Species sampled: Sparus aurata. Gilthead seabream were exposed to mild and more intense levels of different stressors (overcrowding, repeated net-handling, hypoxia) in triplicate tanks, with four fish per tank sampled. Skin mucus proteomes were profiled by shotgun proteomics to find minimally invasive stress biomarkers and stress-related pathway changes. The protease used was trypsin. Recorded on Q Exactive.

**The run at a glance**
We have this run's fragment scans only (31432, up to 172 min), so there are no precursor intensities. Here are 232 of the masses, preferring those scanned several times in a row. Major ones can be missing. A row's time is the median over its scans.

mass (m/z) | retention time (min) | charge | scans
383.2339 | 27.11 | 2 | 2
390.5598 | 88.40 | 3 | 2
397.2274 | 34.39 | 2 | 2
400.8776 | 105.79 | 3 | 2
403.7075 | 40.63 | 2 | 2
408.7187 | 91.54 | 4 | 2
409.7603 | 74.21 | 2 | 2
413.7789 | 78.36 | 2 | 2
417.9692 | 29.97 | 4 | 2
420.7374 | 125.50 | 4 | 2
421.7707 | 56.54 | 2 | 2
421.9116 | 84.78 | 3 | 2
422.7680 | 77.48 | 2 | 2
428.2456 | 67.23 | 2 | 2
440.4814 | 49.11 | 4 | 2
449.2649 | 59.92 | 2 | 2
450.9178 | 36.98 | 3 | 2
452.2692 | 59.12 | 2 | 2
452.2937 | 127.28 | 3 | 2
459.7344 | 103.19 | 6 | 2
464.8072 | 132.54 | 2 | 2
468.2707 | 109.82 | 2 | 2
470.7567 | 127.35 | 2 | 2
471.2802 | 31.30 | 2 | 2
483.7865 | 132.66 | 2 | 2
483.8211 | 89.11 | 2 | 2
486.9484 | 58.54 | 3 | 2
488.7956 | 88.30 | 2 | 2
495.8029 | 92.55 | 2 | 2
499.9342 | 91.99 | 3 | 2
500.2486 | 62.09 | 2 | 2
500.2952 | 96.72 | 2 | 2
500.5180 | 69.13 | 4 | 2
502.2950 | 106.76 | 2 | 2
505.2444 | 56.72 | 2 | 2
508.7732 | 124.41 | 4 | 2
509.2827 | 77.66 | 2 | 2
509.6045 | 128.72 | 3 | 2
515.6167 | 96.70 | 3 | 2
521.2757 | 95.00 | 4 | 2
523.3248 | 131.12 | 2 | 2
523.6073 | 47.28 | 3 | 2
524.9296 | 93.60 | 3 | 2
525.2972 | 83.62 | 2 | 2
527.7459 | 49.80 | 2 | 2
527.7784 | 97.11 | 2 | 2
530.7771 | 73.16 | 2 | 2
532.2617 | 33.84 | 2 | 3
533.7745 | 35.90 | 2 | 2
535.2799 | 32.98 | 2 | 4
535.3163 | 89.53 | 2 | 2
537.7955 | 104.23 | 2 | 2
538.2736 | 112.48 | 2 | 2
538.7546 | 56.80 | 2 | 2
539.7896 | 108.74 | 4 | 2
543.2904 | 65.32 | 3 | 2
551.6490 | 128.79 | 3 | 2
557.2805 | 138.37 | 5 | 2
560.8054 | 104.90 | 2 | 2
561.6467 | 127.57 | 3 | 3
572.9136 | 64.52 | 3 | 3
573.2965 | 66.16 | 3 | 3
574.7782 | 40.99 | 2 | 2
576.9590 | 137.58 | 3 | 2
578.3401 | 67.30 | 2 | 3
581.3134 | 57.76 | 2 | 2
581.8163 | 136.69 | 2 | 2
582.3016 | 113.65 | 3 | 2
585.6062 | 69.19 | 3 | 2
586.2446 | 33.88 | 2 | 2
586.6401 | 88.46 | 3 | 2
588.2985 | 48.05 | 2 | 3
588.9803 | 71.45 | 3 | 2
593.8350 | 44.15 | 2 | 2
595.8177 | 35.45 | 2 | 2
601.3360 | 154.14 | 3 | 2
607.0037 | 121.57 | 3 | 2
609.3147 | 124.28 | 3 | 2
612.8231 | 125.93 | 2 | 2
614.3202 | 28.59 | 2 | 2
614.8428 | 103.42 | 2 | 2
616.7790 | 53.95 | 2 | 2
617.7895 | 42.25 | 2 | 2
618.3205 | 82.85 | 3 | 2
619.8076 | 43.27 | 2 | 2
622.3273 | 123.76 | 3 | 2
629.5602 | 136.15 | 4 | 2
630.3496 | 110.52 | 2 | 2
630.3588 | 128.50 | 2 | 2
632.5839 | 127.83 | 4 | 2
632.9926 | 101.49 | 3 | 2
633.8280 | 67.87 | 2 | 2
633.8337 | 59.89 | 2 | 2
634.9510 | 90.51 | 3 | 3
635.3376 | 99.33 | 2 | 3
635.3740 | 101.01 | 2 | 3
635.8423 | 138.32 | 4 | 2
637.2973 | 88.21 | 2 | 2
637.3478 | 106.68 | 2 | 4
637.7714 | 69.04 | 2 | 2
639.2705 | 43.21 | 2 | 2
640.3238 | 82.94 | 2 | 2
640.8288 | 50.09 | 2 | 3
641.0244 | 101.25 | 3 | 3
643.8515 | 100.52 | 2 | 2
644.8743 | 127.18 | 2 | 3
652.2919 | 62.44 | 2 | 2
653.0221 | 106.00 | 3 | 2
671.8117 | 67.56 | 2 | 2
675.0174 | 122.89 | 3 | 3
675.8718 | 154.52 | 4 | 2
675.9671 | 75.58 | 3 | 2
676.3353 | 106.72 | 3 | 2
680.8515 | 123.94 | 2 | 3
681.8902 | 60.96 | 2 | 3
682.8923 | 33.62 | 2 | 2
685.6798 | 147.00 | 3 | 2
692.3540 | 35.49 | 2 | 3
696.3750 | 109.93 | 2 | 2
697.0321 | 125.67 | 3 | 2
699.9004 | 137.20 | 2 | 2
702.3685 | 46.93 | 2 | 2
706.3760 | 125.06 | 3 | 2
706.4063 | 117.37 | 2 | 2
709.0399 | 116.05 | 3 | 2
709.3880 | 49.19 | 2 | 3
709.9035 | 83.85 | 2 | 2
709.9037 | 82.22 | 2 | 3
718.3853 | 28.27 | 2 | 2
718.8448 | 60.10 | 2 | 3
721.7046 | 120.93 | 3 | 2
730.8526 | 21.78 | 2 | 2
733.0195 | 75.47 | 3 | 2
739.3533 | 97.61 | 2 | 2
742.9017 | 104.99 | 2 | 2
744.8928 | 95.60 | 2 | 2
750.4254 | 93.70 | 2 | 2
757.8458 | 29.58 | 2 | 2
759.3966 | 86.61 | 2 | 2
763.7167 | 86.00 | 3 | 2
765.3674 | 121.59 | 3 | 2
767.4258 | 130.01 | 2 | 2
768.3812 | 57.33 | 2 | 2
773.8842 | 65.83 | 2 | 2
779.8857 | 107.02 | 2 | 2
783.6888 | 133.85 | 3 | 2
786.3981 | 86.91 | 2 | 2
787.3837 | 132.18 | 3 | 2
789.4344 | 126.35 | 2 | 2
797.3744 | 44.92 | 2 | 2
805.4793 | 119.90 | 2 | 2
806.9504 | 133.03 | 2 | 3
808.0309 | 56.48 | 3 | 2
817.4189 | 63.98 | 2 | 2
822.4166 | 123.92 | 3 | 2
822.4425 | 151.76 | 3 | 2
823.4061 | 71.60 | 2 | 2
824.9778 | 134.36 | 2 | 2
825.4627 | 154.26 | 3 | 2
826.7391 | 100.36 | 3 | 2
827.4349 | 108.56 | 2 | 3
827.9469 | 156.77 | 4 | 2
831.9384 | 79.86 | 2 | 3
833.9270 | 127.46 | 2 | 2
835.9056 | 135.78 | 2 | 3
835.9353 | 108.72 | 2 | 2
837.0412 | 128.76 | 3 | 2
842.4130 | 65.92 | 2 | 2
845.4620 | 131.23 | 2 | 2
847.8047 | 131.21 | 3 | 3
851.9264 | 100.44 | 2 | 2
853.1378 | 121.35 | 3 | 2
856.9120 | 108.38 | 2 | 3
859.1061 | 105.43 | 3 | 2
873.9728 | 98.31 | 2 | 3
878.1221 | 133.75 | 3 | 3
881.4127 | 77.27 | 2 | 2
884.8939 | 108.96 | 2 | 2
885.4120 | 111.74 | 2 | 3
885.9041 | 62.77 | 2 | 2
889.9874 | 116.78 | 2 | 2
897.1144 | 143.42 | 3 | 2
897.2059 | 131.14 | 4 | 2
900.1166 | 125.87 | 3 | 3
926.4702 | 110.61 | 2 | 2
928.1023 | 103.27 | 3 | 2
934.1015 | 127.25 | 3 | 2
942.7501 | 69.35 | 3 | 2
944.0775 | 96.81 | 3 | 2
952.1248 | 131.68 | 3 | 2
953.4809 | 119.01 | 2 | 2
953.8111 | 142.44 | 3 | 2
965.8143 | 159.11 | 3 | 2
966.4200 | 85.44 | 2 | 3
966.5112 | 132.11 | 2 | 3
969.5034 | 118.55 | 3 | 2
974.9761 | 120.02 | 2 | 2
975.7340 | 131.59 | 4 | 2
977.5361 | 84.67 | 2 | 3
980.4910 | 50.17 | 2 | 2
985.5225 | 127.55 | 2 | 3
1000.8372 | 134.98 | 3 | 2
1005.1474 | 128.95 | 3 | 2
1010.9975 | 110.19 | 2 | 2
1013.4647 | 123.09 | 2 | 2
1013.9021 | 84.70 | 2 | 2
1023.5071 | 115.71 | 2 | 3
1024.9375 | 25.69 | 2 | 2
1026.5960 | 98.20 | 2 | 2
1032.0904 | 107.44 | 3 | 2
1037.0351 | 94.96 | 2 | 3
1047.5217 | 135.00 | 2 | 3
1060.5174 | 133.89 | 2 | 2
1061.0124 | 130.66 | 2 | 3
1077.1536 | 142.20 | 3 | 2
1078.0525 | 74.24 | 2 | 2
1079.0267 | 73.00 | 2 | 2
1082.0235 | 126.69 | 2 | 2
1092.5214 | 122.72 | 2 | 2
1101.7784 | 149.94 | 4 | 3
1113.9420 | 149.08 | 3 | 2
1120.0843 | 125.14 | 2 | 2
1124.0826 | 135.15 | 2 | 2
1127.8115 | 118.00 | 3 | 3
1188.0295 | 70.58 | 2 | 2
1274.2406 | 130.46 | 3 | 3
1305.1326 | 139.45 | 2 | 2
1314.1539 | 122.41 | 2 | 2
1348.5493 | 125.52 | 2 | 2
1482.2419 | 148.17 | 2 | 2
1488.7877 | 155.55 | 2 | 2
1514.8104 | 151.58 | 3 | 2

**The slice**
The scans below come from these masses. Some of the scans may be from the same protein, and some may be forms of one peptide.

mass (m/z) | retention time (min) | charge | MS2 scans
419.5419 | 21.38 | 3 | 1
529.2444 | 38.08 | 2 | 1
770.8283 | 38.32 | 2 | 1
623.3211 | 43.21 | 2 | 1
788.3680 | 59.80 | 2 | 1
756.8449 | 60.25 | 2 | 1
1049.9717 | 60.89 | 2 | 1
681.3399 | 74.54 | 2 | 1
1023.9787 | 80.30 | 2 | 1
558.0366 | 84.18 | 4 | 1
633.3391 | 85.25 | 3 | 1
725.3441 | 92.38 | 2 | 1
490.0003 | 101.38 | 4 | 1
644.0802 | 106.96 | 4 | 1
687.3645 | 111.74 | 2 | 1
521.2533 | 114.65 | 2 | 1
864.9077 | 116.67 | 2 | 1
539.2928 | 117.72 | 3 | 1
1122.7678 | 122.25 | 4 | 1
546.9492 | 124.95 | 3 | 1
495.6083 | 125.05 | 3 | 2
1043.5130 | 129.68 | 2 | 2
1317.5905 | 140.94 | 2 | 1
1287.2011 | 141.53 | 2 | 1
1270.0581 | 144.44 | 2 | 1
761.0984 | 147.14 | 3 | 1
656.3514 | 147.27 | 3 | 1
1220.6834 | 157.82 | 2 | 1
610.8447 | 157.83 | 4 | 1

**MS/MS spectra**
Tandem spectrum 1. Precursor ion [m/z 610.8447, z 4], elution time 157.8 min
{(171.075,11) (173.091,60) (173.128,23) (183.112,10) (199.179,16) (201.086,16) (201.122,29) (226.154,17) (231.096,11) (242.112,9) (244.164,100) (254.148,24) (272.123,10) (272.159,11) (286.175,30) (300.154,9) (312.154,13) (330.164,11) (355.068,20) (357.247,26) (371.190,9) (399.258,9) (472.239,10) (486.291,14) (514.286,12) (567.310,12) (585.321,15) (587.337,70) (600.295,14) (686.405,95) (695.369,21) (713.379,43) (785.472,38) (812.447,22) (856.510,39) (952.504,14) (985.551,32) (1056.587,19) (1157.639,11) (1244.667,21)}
Sequences that fit: {"TALLDAAGVASLLSTAEAVVTEIPK": "very high"}
Source protein: 60 kDa heat shock protein, mitochondrial (HSPD1, A0A671YK64)
Identified fragments: 244.164 [y2], 686.405 [y6], 587.337 [y5], 173.091 [b2], 713.379 [b8], 856.510 [y8], 785.472 [y7], 985.551 [y9], 286.175 [b3], 201.122 [int(SL)], 357.247 [y3], 254.148 [int(ASL-H2O)], 173.128 [int(SL-CO)], 812.447 [b9], 1244.667 [y12], 695.369 [b8-H2O], 1056.587 [y10], 226.154 [y2-H2O], 201.086 [int(AE)], 585.321 [b6], 486.291 [y4], 952.504 [b11-H2O], 312.154 [int(VTE-H2O)], 514.286 [b5], 567.310 [b6-H2O], 272.159 [int(ASL)], 231.096 [int(TE)], 330.164 [int(VTE)], 1157.639 [y11], 272.123 [int(AEA)], 183.112 [int(SL-H2O)], 300.154 [int(LDA)], 399.258 [b4], 371.190 [int(LDAA)]

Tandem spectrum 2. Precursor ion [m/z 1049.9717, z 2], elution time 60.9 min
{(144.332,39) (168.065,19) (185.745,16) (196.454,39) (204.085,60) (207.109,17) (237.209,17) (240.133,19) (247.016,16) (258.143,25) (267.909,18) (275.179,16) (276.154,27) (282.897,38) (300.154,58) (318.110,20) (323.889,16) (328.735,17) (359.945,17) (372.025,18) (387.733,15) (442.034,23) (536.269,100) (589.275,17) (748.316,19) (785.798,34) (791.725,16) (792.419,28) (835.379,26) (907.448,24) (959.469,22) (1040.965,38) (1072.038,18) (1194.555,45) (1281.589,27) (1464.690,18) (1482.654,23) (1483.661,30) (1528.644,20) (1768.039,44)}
Sequences that fit: {"LGEMWNSSSAEDKQPYEK": "high"}
Source protein: High mobility group box 1b (hmgb1b, A0A671Y0Q5)
Identified fragments: 536.269 [y4], 300.154 [b3], 1194.555 [y10], 1040.965 [prec-H2O^2], 1483.661 [y13 iso1], 792.419 [y6], 1281.589 [y11], 276.154 [y2], 258.143 [y2-H2O], 907.448 [y7], 1482.654 [y13], 318.110 [int(GEM)], 589.275 [y10-NH3^2]

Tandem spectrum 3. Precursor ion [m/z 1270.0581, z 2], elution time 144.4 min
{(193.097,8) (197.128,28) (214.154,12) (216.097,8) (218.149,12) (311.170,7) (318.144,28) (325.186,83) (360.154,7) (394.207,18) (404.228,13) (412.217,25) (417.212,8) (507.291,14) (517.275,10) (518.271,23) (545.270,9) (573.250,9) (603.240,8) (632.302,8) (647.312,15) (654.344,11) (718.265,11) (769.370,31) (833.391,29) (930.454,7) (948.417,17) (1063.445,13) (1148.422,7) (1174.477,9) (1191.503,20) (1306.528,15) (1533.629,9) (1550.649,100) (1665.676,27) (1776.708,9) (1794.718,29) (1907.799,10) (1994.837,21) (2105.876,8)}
Sequences that fit: {"GYPVQSIEDPFDQDDWENWAK": "very high"}
Source protein: Beta-enolase (ENO3, A0A671TWN1)
Identified fragments: 1550.649 [y12], 325.186 [int(PVQ)], 1794.718 [y14], 833.391 [y6], 197.128 [int(PV)], 318.144 [b3], 1665.676 [y13], 412.217 [int(PVQS)], 518.271 [y4], 1994.837 [y16], 1191.503 [y9], 948.417 [y7], 1306.528 [y10], 647.312 [y5], 404.228 [y3], 1063.445 [y8], 218.149 [y2], 654.344 [int(PVQSIE)], 718.265 [int(PFDQDD)], 1907.799 [y15], 517.275 [a5], 1174.477 [y9-NH3], 1776.708 [y14-H2O], 1533.629 [y12-NH3], 545.270 [b5], 2105.876 [y17-NH3], 603.240 [int(PFDQD)], 193.097 [a2], 216.097 [int(QS)], 632.302 [b6], 417.212 [b4], 360.154 [int(DPF)]

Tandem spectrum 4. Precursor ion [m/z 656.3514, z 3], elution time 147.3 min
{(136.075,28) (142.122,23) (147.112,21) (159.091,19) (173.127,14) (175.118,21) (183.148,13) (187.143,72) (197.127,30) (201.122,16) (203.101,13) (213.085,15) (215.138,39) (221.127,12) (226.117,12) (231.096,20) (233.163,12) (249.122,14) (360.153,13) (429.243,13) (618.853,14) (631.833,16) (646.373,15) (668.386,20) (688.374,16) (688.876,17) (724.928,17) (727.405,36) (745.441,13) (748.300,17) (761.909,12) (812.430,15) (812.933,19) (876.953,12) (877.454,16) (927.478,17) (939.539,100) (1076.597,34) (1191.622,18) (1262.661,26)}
Sequences that fit: {"ITETFIADHPFLFFIR": "very high"}
Source protein: Serpin B6 (LOC115569722, A0A671Z2S3)
Identified fragments: 939.539 [y7], 187.143 [a2], 215.138 [b2], 1076.597 [y8], 197.127 [b2-H2O], 1262.661 [y10], 175.118 [y1], 231.096 [int(TE)], 812.933 [y13^2 iso1], 1191.622 [y9], 927.478 [y15^2], 688.876 [y11^2 iso1], 877.454 [y14^2 iso1], 688.374 [y11^2], 631.833 [y10^2], 812.430 [y13^2], 213.085 [int(TE-H2O)], 249.122 [int(TF)], 203.101 [int(TE-CO)], 876.953 [y14^2], 761.909 [y12^2], 221.127 [int(TF-CO)]

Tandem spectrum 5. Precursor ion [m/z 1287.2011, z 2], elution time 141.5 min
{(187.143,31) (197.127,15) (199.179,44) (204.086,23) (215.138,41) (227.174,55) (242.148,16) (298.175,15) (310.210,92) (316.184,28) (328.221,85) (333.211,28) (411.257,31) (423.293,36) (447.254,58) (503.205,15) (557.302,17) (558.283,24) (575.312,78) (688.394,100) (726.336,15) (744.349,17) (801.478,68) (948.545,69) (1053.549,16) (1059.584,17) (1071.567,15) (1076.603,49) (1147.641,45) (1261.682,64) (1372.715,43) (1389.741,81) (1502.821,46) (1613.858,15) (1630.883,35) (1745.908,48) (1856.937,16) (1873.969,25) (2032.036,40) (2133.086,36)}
Sequences that fit: {"IITITGTQDQIQNAQFLLQNSVK": "very high"}
Source protein: Heterogeneous nuclear ribonucleoprotein K (HNRNPK, A0A671V346)
Identified fragments: 688.394 [y6], 310.210 [b3-H2O], 328.221 [b3], 1389.741 [y12], 575.312 [y5], 948.545 [y8], 801.478 [y7], 1261.682 [y11], 447.254 [y4], 227.174 [b2], 1076.603 [y9], 1745.908 [y15], 1502.821 [y13], 1147.641 [y10], 199.179 [a2], 1372.715 [y12-NH3], 215.138 [int(IT)], 2032.036 [y18], 2133.086 [y19], 423.293 [b4-H2O], 1630.883 [y14], 187.143 [int(IT-CO)], 316.184 [y3-NH3], 333.211 [y3], 1873.969 [y16], 558.283 [y5-NH3], 1059.584 [y9-NH3], 557.302 [y5-H2O], 1053.549 [b10-H2O], 242.148 [int(QI)], 1856.937 [y16-NH3], 197.127 [int(IT-H2O)], 1613.858 [y14-NH3], 1071.567 [b10]

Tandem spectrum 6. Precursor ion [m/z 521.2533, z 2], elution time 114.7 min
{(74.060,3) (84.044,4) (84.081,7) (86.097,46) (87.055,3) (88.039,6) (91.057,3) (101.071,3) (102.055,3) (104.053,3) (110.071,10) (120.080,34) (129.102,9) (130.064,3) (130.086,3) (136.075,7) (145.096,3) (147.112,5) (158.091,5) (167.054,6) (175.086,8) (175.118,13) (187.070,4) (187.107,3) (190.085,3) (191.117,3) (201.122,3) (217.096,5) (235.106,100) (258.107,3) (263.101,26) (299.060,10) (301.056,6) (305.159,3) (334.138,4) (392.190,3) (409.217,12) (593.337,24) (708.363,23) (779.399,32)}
Sequences that fit: {"DFADALSFR": "very high"}
Source protein: L-2-hydroxyglutarate dehydrogenase, mitochondrial (L2HGDH, A0A671X3U8)
Identified fragments: 235.106 [a2], 86.097 [L/I immonium], 120.080 [F immonium], 779.399 [y7], 263.101 [b2], 593.337 [y5], 708.363 [y6], 175.118 [y1], 409.217 [y3], 88.039 [a1], 158.091 [y1-NH3], 334.138 [b3], 187.070 [int(AD)], 258.107 [int(ADA)], 392.190 [y3-NH3], 201.122 [int(LS)], 305.159 [y2-NH3]

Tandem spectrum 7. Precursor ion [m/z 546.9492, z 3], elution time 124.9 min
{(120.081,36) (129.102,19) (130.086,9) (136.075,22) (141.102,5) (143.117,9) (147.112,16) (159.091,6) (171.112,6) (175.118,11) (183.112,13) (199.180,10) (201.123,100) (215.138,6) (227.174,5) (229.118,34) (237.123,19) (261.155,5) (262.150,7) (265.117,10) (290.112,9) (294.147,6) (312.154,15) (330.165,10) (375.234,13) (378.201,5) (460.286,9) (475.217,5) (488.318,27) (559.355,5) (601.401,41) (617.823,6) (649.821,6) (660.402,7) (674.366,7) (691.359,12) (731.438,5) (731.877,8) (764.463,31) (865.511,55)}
Sequences that fit: {"LLNWVVEHMGESPK": "low"}
Source protein: Zgc:152951 (zgc:152951, A0A671XD13), if the peptide is right
Identified fragments: 129.102 [y1-H2O], 147.112 [y1], 199.180 [a2], 130.086 [y1-NH3], 649.821 [y11^2], 159.091 [W immonium], 227.174 [b2]

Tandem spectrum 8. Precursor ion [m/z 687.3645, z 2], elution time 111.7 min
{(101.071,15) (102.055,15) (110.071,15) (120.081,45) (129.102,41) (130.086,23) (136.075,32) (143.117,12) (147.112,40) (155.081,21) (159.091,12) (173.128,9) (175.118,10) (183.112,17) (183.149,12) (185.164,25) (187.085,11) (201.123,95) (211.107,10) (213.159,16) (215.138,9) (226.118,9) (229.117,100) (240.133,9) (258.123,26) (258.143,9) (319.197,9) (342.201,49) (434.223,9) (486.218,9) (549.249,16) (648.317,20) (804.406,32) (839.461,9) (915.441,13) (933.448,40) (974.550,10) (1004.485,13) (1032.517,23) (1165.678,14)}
Sequences that fit: {"DLLVEGVVDDATK": "very high"}
Source protein: Serpin B6 (LOC115569722, A0A671Z2S3)
Identified fragments: 229.117 [b2], 201.123 [a2], 342.201 [b3], 129.102 [y1-H2O], 147.112 [y1], 933.448 [y9], 804.406 [y8], 185.164 [int(LV-CO)], 130.086 [y1-NH3], 1032.517 [y10], 648.317 [y6], 549.249 [y5], 213.159 [int(LV)], 102.055 [E immonium], 915.441 [y9-H2O], 211.107 [b2-H2O], 434.223 [y4], 319.197 [y3]

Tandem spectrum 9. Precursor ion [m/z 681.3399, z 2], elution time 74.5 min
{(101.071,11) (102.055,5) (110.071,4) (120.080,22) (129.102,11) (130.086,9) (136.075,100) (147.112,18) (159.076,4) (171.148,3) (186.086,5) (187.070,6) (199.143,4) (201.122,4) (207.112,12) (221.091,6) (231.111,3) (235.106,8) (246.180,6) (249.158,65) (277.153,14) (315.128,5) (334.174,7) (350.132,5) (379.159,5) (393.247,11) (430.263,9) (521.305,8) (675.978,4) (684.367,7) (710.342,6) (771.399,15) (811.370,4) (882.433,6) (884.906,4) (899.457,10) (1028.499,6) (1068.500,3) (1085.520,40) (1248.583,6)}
Sequences that fit: {"LYGEQSYQFVK": "very high"}
Source protein: Serpin B6 (LOC115569722, A0A671Z2S3)
Identified fragments: 136.075 [Y immonium], 249.158 [a2], 1085.520 [y9], 120.080 [F immonium], 147.112 [y1], 771.399 [y6], 277.153 [b2], 393.247 [y3], 101.071 [Q immonium], 129.102 [y1-H2O], 899.457 [y7], 130.086 [y1-NH3], 521.305 [y4], 334.174 [b3], 684.367 [y5], 246.180 [y2], 221.091 [int(YG)], 1248.583 [y10], 882.433 [y7-NH3], 1028.499 [y8], 187.070 [int(GE)], 102.055 [E immonium], 315.128 [int(GEQ)], 379.159 [int(QSY)], 350.132 [int(YGE)], 159.076 [int(GE-CO)], 1068.500 [y9-NH3]

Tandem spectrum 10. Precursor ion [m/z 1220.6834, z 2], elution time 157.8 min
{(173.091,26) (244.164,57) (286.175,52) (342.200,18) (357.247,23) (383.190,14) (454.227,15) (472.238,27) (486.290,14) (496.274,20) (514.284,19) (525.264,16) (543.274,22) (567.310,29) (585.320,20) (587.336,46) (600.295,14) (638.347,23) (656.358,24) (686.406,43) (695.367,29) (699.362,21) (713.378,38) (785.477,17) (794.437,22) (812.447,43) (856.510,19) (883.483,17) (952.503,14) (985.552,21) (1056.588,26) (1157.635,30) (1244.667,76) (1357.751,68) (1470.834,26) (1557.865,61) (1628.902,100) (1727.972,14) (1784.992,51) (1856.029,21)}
The same neutral mass as scan 1, at another charge and at about the same time. Shared peaks include that scan's y5, y6, y7, y8, y9, y10, y11 and y12.
Sequences that fit: {"TALLDAAGVASLLSTAEAVVTEIPK": "very high"}
Source protein: 60 kDa heat shock protein, mitochondrial (HSPD1, A0A671YK64)
Identified fragments: 1628.902 [y16], 1244.667 [y12], 1357.751 [y13], 1557.865 [y15], 244.164 [y2], 286.175 [b3], 1784.992 [y18], 587.336 [y5], 812.447 [b9], 686.406 [y6], 713.378 [b8], 1157.635 [y11], 567.310 [b6-H2O], 695.367 [b8-H2O], 173.091 [b2], 1056.588 [y10], 1470.834 [y14], 656.358 [b7], 357.247 [y3], 638.347 [b7-H2O], 794.437 [b9-H2O], 1856.029 [y19], 985.552 [y9], 585.320 [b6], 496.274 [b5-H2O], 856.510 [y8], 514.284 [b5], 342.200 [int(LLD)], 883.483 [b10], 785.477 [y7], 1727.972 [y17], 486.290 [y4], 952.503 [b11-H2O]

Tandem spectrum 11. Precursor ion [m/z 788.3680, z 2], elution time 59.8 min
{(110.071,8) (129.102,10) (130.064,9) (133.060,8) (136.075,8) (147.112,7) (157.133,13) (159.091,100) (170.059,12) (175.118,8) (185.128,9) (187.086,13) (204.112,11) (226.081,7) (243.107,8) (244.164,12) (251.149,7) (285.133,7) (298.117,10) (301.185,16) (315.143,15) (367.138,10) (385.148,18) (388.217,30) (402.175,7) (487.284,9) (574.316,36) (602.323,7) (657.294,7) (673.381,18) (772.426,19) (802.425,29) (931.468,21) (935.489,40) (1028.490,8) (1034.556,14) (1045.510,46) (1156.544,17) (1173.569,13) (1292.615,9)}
Sequences that fit: {"ESWQNEEVSVSGPK": "very high"}
Source protein: Splicing factor 3b, subunit 2 (SF3B2, A0A671VAC5)
Identified fragments: 159.091 [W immonium], 1045.510 [y10], 574.316 [y6], 388.217 [y4], 802.425 [y8], 931.468 [y9], 673.381 [y7], 385.148 [b3-H2O], 1156.544 [y11-NH3], 301.185 [y3], 315.143 [int(WQ)], 1173.569 [y11], 244.164 [y2], 129.102 [y1-H2O], 487.284 [y5], 243.107 [int(QN)], 1028.490 [y10-NH3], 402.175 [int(SWQ)], 147.112 [y1]

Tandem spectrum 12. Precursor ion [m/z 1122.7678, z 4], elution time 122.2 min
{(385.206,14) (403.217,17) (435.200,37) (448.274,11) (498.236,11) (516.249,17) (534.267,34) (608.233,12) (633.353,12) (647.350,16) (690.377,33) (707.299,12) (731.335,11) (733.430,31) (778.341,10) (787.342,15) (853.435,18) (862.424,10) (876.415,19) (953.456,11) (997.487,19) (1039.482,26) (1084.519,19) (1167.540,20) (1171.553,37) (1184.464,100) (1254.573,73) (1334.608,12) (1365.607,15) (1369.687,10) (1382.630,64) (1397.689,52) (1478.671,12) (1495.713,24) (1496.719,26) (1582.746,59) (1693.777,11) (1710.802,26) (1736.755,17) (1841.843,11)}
Sequences that fit: no confident match

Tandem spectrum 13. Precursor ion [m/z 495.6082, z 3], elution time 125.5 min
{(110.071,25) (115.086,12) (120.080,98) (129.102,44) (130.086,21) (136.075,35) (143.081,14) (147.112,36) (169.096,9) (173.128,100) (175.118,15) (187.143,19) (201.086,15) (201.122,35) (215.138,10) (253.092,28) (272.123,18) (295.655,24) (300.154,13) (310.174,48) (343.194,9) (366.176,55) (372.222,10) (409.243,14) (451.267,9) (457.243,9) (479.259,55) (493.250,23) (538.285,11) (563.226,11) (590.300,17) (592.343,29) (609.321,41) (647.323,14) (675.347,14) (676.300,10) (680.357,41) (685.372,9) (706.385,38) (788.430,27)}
Sequences that fit: {"DHLLLNVAAEVYK": "very high"}
Source protein: Si:ch211-210b2.2 (LOC115569421, A0A671TK12)
Identified fragments: 479.259 [b4], 366.176 [b3], 310.174 [y2], 129.102 [y1-H2O], 609.321 [y5], 680.357 [y6], 706.385 [b6], 147.112 [y1], 136.075 [Y immonium], 592.343 [b5], 253.092 [b2], 788.430 [b7-NH3], 110.071 [H immonium], 130.086 [y1-NH3], 272.123 [int(AAE)], 201.086 [int(AE)], 143.081 [int(AA)], 409.243 [y3], 300.154 [int(AEV)], 115.086 [int(AA-CO)], 538.285 [y4], 451.267 [a4]

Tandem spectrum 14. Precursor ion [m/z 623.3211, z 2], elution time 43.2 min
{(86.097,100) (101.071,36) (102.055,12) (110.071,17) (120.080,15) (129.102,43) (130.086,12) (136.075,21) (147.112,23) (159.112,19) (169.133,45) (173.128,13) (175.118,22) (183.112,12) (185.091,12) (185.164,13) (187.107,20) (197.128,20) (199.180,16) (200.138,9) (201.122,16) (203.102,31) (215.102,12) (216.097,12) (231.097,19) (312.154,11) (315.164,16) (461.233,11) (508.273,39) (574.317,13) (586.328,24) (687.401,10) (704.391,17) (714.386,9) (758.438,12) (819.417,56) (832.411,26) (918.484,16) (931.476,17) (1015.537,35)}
Sequences that fit: {"TEPVDSETVIR": "very high"}
Source protein: Epithelial splicing regulatory protein 2 (ESRP2, A0A671VGH8)
Identified fragments: 86.097 [L/I immonium], 819.417 [y7], 508.273 [y9^2], 1015.537 [y9], 203.102 [a2], 175.118 [y1], 231.097 [b2], 704.391 [y6], 918.484 [y8], 102.055 [E immonium], 312.154 [int(PVD)]

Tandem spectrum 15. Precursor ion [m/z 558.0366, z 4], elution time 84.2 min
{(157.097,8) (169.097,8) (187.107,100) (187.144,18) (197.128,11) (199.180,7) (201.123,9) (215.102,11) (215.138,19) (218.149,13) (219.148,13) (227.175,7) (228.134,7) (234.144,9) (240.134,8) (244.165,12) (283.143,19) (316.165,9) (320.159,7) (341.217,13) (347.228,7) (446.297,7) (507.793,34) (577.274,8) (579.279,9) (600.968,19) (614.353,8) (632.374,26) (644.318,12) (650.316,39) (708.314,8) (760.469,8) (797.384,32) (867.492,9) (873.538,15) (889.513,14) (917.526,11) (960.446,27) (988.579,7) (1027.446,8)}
Sequences that fit: {"DVTIHDC(+57.02)GTIEVEKPFAVAK": "high"}
Source protein: Peptidyl-prolyl cis-trans isomerase (PPIB, A0A671WUB1)
Identified fragments: 187.107 [a2], 632.374 [y6], 600.968 [y16^3], 889.513 [y8], 218.149 [y2], 215.102 [b2], 316.165 [int(PFA)], 201.123 [y2-NH3], 760.469 [y7], 988.579 [y9]

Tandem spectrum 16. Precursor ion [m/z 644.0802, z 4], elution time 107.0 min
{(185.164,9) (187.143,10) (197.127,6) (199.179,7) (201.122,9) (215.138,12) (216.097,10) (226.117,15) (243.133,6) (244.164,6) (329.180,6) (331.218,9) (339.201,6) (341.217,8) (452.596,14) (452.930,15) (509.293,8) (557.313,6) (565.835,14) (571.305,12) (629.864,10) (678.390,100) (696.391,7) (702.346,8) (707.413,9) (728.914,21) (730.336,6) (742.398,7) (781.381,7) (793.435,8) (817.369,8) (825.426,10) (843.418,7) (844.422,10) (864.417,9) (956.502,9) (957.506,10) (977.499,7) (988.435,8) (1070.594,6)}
Sequences that fit: {"KIEEAMDGNETPQLFTVLPERR": "very high"}
Source protein: Splicing factor 3b, subunit 2 (SF3B2, A0A671VAC5)
Identified fragments: 678.390 [y11^2], 728.914 [y12^2], 452.930 [y11^3 iso1], 226.117 [int(PQ)], 565.835 [y9^2], 452.596 [y11^3], 215.138 [int(IE-CO)], 571.305 [b5], 629.864 [y10^2], 331.218 [y2], 201.122 [int(TV)], 702.346 [b6], 817.369 [b7], 793.435 [y13^2], 988.435 [b9], 509.293 [y8^2], 557.313 [y4], 243.133 [int(IE)], 339.201 [int(PQL)]

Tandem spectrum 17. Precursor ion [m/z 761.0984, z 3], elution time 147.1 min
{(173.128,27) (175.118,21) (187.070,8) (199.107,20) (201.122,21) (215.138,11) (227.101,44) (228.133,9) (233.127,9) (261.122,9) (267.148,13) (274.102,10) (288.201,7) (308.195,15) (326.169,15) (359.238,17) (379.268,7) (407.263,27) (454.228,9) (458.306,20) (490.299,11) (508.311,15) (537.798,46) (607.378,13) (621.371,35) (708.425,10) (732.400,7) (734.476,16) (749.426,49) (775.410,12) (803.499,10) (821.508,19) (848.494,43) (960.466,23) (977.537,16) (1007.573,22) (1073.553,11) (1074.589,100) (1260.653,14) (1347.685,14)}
Sequences that fit: {"LSPPLVTLLSGEPEVQYVALR": "very high"}
Source protein: AP complex subunit beta (AP2B1, A0A671WDN0)
Identified fragments: 1074.589 [y9], 749.426 [y6], 537.798 [y9^2], 227.101 [int(EP)], 848.494 [y7], 621.371 [y5], 173.128 [a2], 407.263 [int(PPLV)], 175.118 [y1], 201.122 [b2], 199.107 [int(EP-CO)], 458.306 [y4], 821.508 [b8], 359.238 [y3], 977.537 [y8], 308.195 [int(PPL)], 508.311 [b5], 326.169 [int(PEV)], 1260.653 [y11], 1347.685 [y12], 607.378 [b6], 490.299 [b5-H2O], 215.138 [int(TL)], 274.102 [int(SGE)], 708.425 [b7], 803.499 [b8-H2O], 228.133 [int(VQ)], 454.228 [int(PEVQ)], 187.070 [int(GE)], 288.201 [y2], 732.400 [y6-NH3]

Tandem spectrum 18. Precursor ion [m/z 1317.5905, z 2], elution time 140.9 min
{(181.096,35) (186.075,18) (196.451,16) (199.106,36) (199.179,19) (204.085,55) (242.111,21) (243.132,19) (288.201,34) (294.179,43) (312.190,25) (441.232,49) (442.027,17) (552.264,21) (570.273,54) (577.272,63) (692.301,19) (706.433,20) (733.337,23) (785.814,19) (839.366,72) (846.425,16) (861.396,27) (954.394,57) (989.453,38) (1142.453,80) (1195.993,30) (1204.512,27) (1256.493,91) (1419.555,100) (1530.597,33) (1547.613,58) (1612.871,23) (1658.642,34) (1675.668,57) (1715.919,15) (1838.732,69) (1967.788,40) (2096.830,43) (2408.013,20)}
Sequences that fit: {"IIPTLEEYQQYNGMDFDC(+57.02)ELR": "very high"}
Source protein: Heterogeneous nuclear ribonucleoprotein K (HNRNPK, A0A671V346)
Identified fragments: 1419.555 [y11], 1256.493 [y10], 1142.453 [y9], 839.366 [y6], 1838.732 [y14], 577.272 [y4], 1547.613 [y12], 954.394 [y7], 1675.668 [y13], 570.273 [int(PTLEE)], 441.232 [int(PTLE)], 294.179 [int(IPT-H2O)], 2096.830 [y16], 1967.788 [y15], 199.106 [int(PT)], 181.096 [int(PT-H2O)], 1658.642 [y13-NH3], 288.201 [y2], 1530.597 [y12-NH3], 1195.993 [y19-NH3^2], 1204.512 [y19^2], 312.190 [int(IPT)], 733.337 [int(PTLEEY)], 2408.013 [y19], 199.179 [a2], 692.301 [y5], 243.132 [int(LE)]

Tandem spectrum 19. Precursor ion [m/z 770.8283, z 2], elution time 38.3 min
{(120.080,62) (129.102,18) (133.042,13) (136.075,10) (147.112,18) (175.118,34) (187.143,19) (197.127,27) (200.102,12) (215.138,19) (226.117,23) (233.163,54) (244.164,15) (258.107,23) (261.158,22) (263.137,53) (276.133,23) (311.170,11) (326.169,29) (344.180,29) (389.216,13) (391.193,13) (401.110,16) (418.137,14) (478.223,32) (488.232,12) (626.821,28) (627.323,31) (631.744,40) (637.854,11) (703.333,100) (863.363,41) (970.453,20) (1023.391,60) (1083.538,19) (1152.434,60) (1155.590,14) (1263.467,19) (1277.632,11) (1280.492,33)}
Sequences that fit: {"LFQEC(+57.02)C(+57.02)PQSTDR": "very high"}
Source protein: Heterogeneous nuclear ribonucleoprotein K (HNRNPK, A0A671V346)
Identified fragments: 703.333 [y6], 120.080 [F immonium], 1152.434 [y9], 1023.391 [y8], 233.163 [a2], 863.363 [y7], 631.744 [y10-H2O^2], 175.118 [y1], 1280.492 [y10], 478.223 [y4], 226.117 [int(PQ)], 258.107 [int(QE)], 276.133 [int(FQ)], 261.158 [b2], 1263.467 [y10-NH3], 418.137 [int(QEC(+57.02))], 391.193 [y3], 389.216 [b3], 133.042 [C(cam) immonium]

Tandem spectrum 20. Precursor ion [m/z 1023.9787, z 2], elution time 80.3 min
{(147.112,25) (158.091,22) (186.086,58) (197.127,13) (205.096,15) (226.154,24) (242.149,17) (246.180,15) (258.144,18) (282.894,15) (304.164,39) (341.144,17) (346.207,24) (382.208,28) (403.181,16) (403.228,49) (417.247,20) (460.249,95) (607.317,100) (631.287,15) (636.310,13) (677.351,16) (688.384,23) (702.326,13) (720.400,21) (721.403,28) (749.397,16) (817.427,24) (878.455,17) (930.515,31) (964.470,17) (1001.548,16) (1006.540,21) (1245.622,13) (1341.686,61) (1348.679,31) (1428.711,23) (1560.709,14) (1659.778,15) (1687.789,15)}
Sequences that fit: {"NASSGSDSPDQALEAEEIVK": "very high"}
Source protein: CTD small phosphatase like 2 (CTDSPL2, A0A671V5Z1)
Identified fragments: 1341.686 [y12], 186.086 [b2], 930.515 [y8], 147.112 [y1], 817.427 [y7], 688.384 [y6], 1428.711 [y13], 158.091 [a2], 341.144 [int(PDQ)], 1001.548 [y9], 1687.789 [y16], 246.180 [y2]

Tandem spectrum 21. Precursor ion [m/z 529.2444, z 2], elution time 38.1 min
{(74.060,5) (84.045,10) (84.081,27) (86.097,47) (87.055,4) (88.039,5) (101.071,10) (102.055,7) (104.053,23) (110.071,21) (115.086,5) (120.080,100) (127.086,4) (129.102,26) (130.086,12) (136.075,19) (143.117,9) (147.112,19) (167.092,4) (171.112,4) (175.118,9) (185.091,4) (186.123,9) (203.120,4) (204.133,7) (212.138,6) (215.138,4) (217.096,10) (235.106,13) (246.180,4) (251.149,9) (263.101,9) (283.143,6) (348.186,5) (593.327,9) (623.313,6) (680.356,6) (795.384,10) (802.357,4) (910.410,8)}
Sequences that fit: {"FDDSPSYVK": "very high"}
Source protein: SNF2 related chromatin remodeling ATPase 5 (SMARCA1, A0A671UXN3)
Identified fragments: 120.080 [F immonium], 84.081 [K-NH3 immonium], 129.102 [y1-H2O], 136.075 [Y immonium], 147.112 [y1], 235.106 [a2], 130.086 [y1-NH3], 795.384 [y7], 593.327 [y5], 263.101 [b2], 910.410 [y8], 680.356 [y6], 88.039 [D immonium], 246.180 [y2], 185.091 [int(SP)]

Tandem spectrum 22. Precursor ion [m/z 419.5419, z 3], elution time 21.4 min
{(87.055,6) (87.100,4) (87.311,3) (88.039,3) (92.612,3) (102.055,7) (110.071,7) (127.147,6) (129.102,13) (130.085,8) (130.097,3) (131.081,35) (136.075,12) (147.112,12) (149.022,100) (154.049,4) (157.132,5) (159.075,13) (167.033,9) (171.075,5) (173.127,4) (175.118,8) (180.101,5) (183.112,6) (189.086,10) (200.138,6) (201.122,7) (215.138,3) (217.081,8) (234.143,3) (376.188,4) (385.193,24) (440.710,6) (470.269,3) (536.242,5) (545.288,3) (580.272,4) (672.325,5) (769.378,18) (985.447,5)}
Sequences that fit: {"SAISEPSDHVSK": "very high"}
Source protein: Msx2-interacting protein (SPEN, A0A671YPP0)
Identified fragments: 131.081 [a2], 385.193 [y7^2], 769.378 [y7], 129.102 [y1-H2O], 159.075 [b2], 147.112 [y1], 130.085 [y1-NH3], 102.055 [E immonium], 110.071 [H immonium], 440.710 [y8-H2O^2], 536.242 [int(PSDHV)], 985.447 [y9], 376.188 [y7-H2O^2], 234.143 [y2], 88.039 [D immonium], 470.269 [y4]

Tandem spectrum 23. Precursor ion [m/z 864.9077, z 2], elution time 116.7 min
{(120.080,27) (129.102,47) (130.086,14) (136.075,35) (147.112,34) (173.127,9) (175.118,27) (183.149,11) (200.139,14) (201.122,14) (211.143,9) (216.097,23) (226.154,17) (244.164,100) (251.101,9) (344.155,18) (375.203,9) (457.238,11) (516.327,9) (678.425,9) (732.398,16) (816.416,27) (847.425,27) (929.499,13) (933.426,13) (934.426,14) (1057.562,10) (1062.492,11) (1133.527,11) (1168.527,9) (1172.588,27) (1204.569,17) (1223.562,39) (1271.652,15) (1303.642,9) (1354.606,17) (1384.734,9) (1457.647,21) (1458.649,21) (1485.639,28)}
Sequences that fit: {"RVFITDDFNDMMPK": "very high"}
Source protein: Endoplasmin (HSP90B1, A0A671XH81)
Identified fragments: 244.164 [y2], 129.102 [y1-H2O], 1223.562 [b10], 147.112 [y1], 1485.639 [b12], 847.425 [b7], 120.080 [F immonium], 1458.649 [a12 iso1], 1457.647 [a12], 226.154 [y2-H2O], 1354.606 [b11], 732.398 [b6], 130.086 [y1-NH3], 375.203 [y3], 516.327 [b4]

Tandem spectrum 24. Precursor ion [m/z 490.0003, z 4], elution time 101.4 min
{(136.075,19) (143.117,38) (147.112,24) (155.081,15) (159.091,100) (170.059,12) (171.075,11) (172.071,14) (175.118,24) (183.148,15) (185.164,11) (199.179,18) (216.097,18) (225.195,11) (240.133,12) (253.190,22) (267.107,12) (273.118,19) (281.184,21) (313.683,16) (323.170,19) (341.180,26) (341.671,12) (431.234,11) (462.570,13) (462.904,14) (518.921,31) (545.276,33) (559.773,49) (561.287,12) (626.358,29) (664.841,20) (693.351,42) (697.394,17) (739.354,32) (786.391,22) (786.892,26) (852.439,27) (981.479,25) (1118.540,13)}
Sequences that fit: {"TNGIWGPIHELGHNQQR": "very high"}
Source protein: Si:ch211-210b2.2 (LOC115569421, A0A671TK12)
Identified fragments: 159.091 [W immonium], 559.773 [y9^2], 693.351 [y12^2], 545.276 [y4], 739.354 [y6], 852.439 [y7], 786.892 [y13^2 iso1], 981.479 [y8], 175.118 [y1], 786.391 [y13^2], 664.841 [y11^2], 273.118 [b3], 216.097 [b2], 155.081 [int(GP)], 462.904 [y12^3 iso1], 172.071 [int(NG)], 462.570 [y12^3], 1118.540 [y9], 267.107 [int(HE)], 341.671 [y5^2], 431.234 [y3]

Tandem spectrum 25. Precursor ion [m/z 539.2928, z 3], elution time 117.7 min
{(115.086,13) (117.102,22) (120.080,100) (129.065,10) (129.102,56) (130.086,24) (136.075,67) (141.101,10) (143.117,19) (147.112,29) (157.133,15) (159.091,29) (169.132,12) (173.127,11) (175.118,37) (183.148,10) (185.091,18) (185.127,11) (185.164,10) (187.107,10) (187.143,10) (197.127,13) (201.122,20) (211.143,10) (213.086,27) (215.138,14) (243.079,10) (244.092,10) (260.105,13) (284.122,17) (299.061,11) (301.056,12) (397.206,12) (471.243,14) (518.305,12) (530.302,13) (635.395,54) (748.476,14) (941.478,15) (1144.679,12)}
Sequences that fit: {"VC(+57.02)PDPDALLPHLIR": "high"}
Source protein: Si:ch211-210b2.2 (LOC115569421, A0A671TK12)
Identified fragments: 635.395 [y5], 175.118 [y1], 748.476 [y6], 260.105 [b2], 1144.679 [y10]

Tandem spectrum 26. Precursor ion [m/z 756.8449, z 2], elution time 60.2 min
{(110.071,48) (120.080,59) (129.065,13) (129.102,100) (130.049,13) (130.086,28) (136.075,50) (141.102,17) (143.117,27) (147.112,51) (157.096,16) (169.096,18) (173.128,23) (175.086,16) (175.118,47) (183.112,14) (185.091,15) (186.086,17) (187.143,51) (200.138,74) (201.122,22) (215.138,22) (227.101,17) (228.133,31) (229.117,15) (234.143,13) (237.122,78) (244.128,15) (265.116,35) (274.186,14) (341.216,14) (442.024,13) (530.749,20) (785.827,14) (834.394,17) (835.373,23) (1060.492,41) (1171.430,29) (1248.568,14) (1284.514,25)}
Sequences that fit: {"TYTSPEEIDAQMK": "high"}
Source protein: Pdgfa associated protein 1b (PDAP1, A0A671WAJ4)
Identified fragments: 129.102 [y1-H2O], 237.122 [a2], 147.112 [y1], 136.075 [Y immonium], 1060.492 [y9], 265.116 [b2], 130.086 [y1-NH3], 530.749 [y9^2], 834.394 [y7], 1248.568 [y11]

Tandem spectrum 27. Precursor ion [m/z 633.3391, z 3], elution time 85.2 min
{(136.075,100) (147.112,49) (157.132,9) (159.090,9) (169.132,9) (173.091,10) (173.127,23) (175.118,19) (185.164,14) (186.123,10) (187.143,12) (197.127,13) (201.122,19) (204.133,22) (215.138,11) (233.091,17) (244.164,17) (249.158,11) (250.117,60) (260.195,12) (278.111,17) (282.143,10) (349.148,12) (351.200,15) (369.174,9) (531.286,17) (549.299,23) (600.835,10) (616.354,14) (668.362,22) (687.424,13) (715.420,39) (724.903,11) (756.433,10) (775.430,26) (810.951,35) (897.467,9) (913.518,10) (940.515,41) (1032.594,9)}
Sequences that fit: {"NYATISGLRPATEYTIK": "high"}
Source protein: Fibronectin (FN1, A0A671XRQ1)
Identified fragments: 136.075 [Y immonium], 250.117 [a2], 147.112 [y1], 810.951 [y15^2], 775.430 [y14^2], 173.127 [int(IS-CO)], 668.362 [y12^2], 201.122 [int(IS)], 531.286 [y9-NH3^2], 278.111 [b2], 197.127 [int(TI-H2O)], 260.195 [y2], 349.148 [b3], 187.143 [int(TI-CO)], 215.138 [int(TI)], 724.903 [y13^2], 173.091 [int(AT)]
Probable co-eluting peptide: RFVNVVPTFGK [z=2] - 204.133 [y2], 351.200 [y3], 549.299 [y5], 616.354 [b5], 715.420 [b6], 913.518 [b8]

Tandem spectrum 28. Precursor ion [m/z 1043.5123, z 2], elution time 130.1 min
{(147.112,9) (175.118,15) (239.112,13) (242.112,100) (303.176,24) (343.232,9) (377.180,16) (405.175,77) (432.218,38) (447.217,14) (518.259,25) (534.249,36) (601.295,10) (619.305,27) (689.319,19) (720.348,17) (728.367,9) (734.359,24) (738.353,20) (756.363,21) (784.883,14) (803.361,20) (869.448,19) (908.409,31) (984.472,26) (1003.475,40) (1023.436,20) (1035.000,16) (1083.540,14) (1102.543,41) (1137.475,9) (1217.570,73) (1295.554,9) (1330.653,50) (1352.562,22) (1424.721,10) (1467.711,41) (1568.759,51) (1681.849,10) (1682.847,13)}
Sequences that fit: no confident match

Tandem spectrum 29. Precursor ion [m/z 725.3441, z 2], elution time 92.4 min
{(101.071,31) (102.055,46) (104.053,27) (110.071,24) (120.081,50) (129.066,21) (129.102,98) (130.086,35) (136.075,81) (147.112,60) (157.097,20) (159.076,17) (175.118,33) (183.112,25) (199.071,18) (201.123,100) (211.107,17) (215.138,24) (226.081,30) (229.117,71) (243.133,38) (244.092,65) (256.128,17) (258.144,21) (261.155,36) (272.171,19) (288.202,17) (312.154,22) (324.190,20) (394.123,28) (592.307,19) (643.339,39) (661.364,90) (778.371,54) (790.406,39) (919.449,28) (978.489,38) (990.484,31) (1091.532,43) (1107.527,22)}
Sequences that fit: {"GVTGEEVEEMIEK": "high"}
Source protein: Syntaxin 11b, tandem duplicate 2 (STX11, A0A671WKR8)
Identified fragments: 129.102 [a2], 147.112 [y1], 778.371 [y6], 102.055 [E immonium], 130.086 [y1-NH3], 104.053 [M immonium], 258.144 [b3], 157.097 [b2]

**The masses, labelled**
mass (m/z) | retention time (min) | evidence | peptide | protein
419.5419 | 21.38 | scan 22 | SAISEPSDHVSK | SPEN
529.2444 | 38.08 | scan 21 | FDDSPSYVK | SMARCA1
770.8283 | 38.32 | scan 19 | LFQEC(+57.02)C(+57.02)PQSTDR | HNRNPK
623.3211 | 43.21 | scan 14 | TEPVDSETVIR | ESRP2
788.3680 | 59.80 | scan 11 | ESWQNEEVSVSGPK | SF3B2
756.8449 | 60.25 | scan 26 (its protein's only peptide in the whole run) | TYTSPEEIDAQMK | PDAP1 (rests on one peptide)
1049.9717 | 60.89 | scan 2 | LGEMWNSSSAEDKQPYEK | hmgb1b
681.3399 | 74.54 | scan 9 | LYGEQSYQFVK | Serpin B6 (A0A671Z2S3)
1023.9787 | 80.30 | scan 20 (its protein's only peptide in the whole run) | NASSGSDSPDQALEAEEIVK | CTDSPL2 (rests on one peptide)
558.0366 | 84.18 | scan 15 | DVTIHDC(+57.02)GTIEVEKPFAVAK | PPIB
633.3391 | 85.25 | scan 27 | NYATISGLRPATEYTIK | FN1
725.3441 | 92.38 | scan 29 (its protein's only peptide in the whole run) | GVTGEEVEEMIEK | STX11 (rests on one peptide)
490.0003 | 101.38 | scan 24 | TNGIWGPIHELGHNQQR | Si:ch211-210b2.2 (A0A671TK12)
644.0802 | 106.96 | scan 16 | KIEEAMDGNETPQLFTVLPERR | SF3B2
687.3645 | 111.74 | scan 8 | DLLVEGVVDDATK | Serpin B6 (A0A671Z2S3)
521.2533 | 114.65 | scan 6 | DFADALSFR | L2HGDH
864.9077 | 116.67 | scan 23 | RVFITDDFNDMMPK | HSP90B1
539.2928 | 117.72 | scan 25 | VC(+57.02)PDPDALLPHLIR | Si:ch211-210b2.2 (A0A671TK12)
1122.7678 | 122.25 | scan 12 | unknown | -
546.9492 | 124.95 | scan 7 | LLNWVVEHMGESPK (uncertain) | Zgc:152951 (A0A671XD13), if the peptide is right
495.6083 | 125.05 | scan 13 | DHLLLNVAAEVYK | Si:ch211-210b2.2 (A0A671TK12)
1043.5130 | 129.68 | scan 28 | unknown | -
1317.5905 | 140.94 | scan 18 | IIPTLEEYQQYNGMDFDC(+57.02)ELR | HNRNPK
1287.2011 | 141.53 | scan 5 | IITITGTQDQIQNAQFLLQNSVK | HNRNPK
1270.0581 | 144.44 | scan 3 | GYPVQSIEDPFDQDDWENWAK | ENO3
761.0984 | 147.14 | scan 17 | LSPPLVTLLSGEPEVQYVALR | AP2B1
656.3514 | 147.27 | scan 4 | ITETFIADHPFLFFIR | Serpin B6 (A0A671Z2S3)
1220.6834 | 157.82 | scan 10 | TALLDAAGVASLLSTAEAVVTEIPK | HSPD1
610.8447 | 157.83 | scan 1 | TALLDAAGVASLLSTAEAVVTEIPK | HSPD1

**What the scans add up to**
- Scans 4, 8 and 9: 3 peptides of Serpin B6 (LOC115569722, A0A671Z2S3). These scans cover residues 156-166, 210-222 and 414-429 of its 446 residues.
- Scans 5, 18 and 19: 3 peptides of Heterogeneous nuclear ribonucleoprotein K (HNRNPK, A0A671V346). These scans cover residues 104-124, 156-167 and 407-429 of its 436 residues.
- Scans 11 and 16: 2 peptides of Splicing factor 3b, subunit 2 (SF3B2, A0A671VAC5). These scans cover residues 231-244 and 756-777 of its 883 residues.
- Scans 13, 24 and 25: 3 peptides of Si:ch211-210b2.2 (LOC115569421, A0A671TK12). These scans cover residues 499-525 and 753-769 of its 918 residues.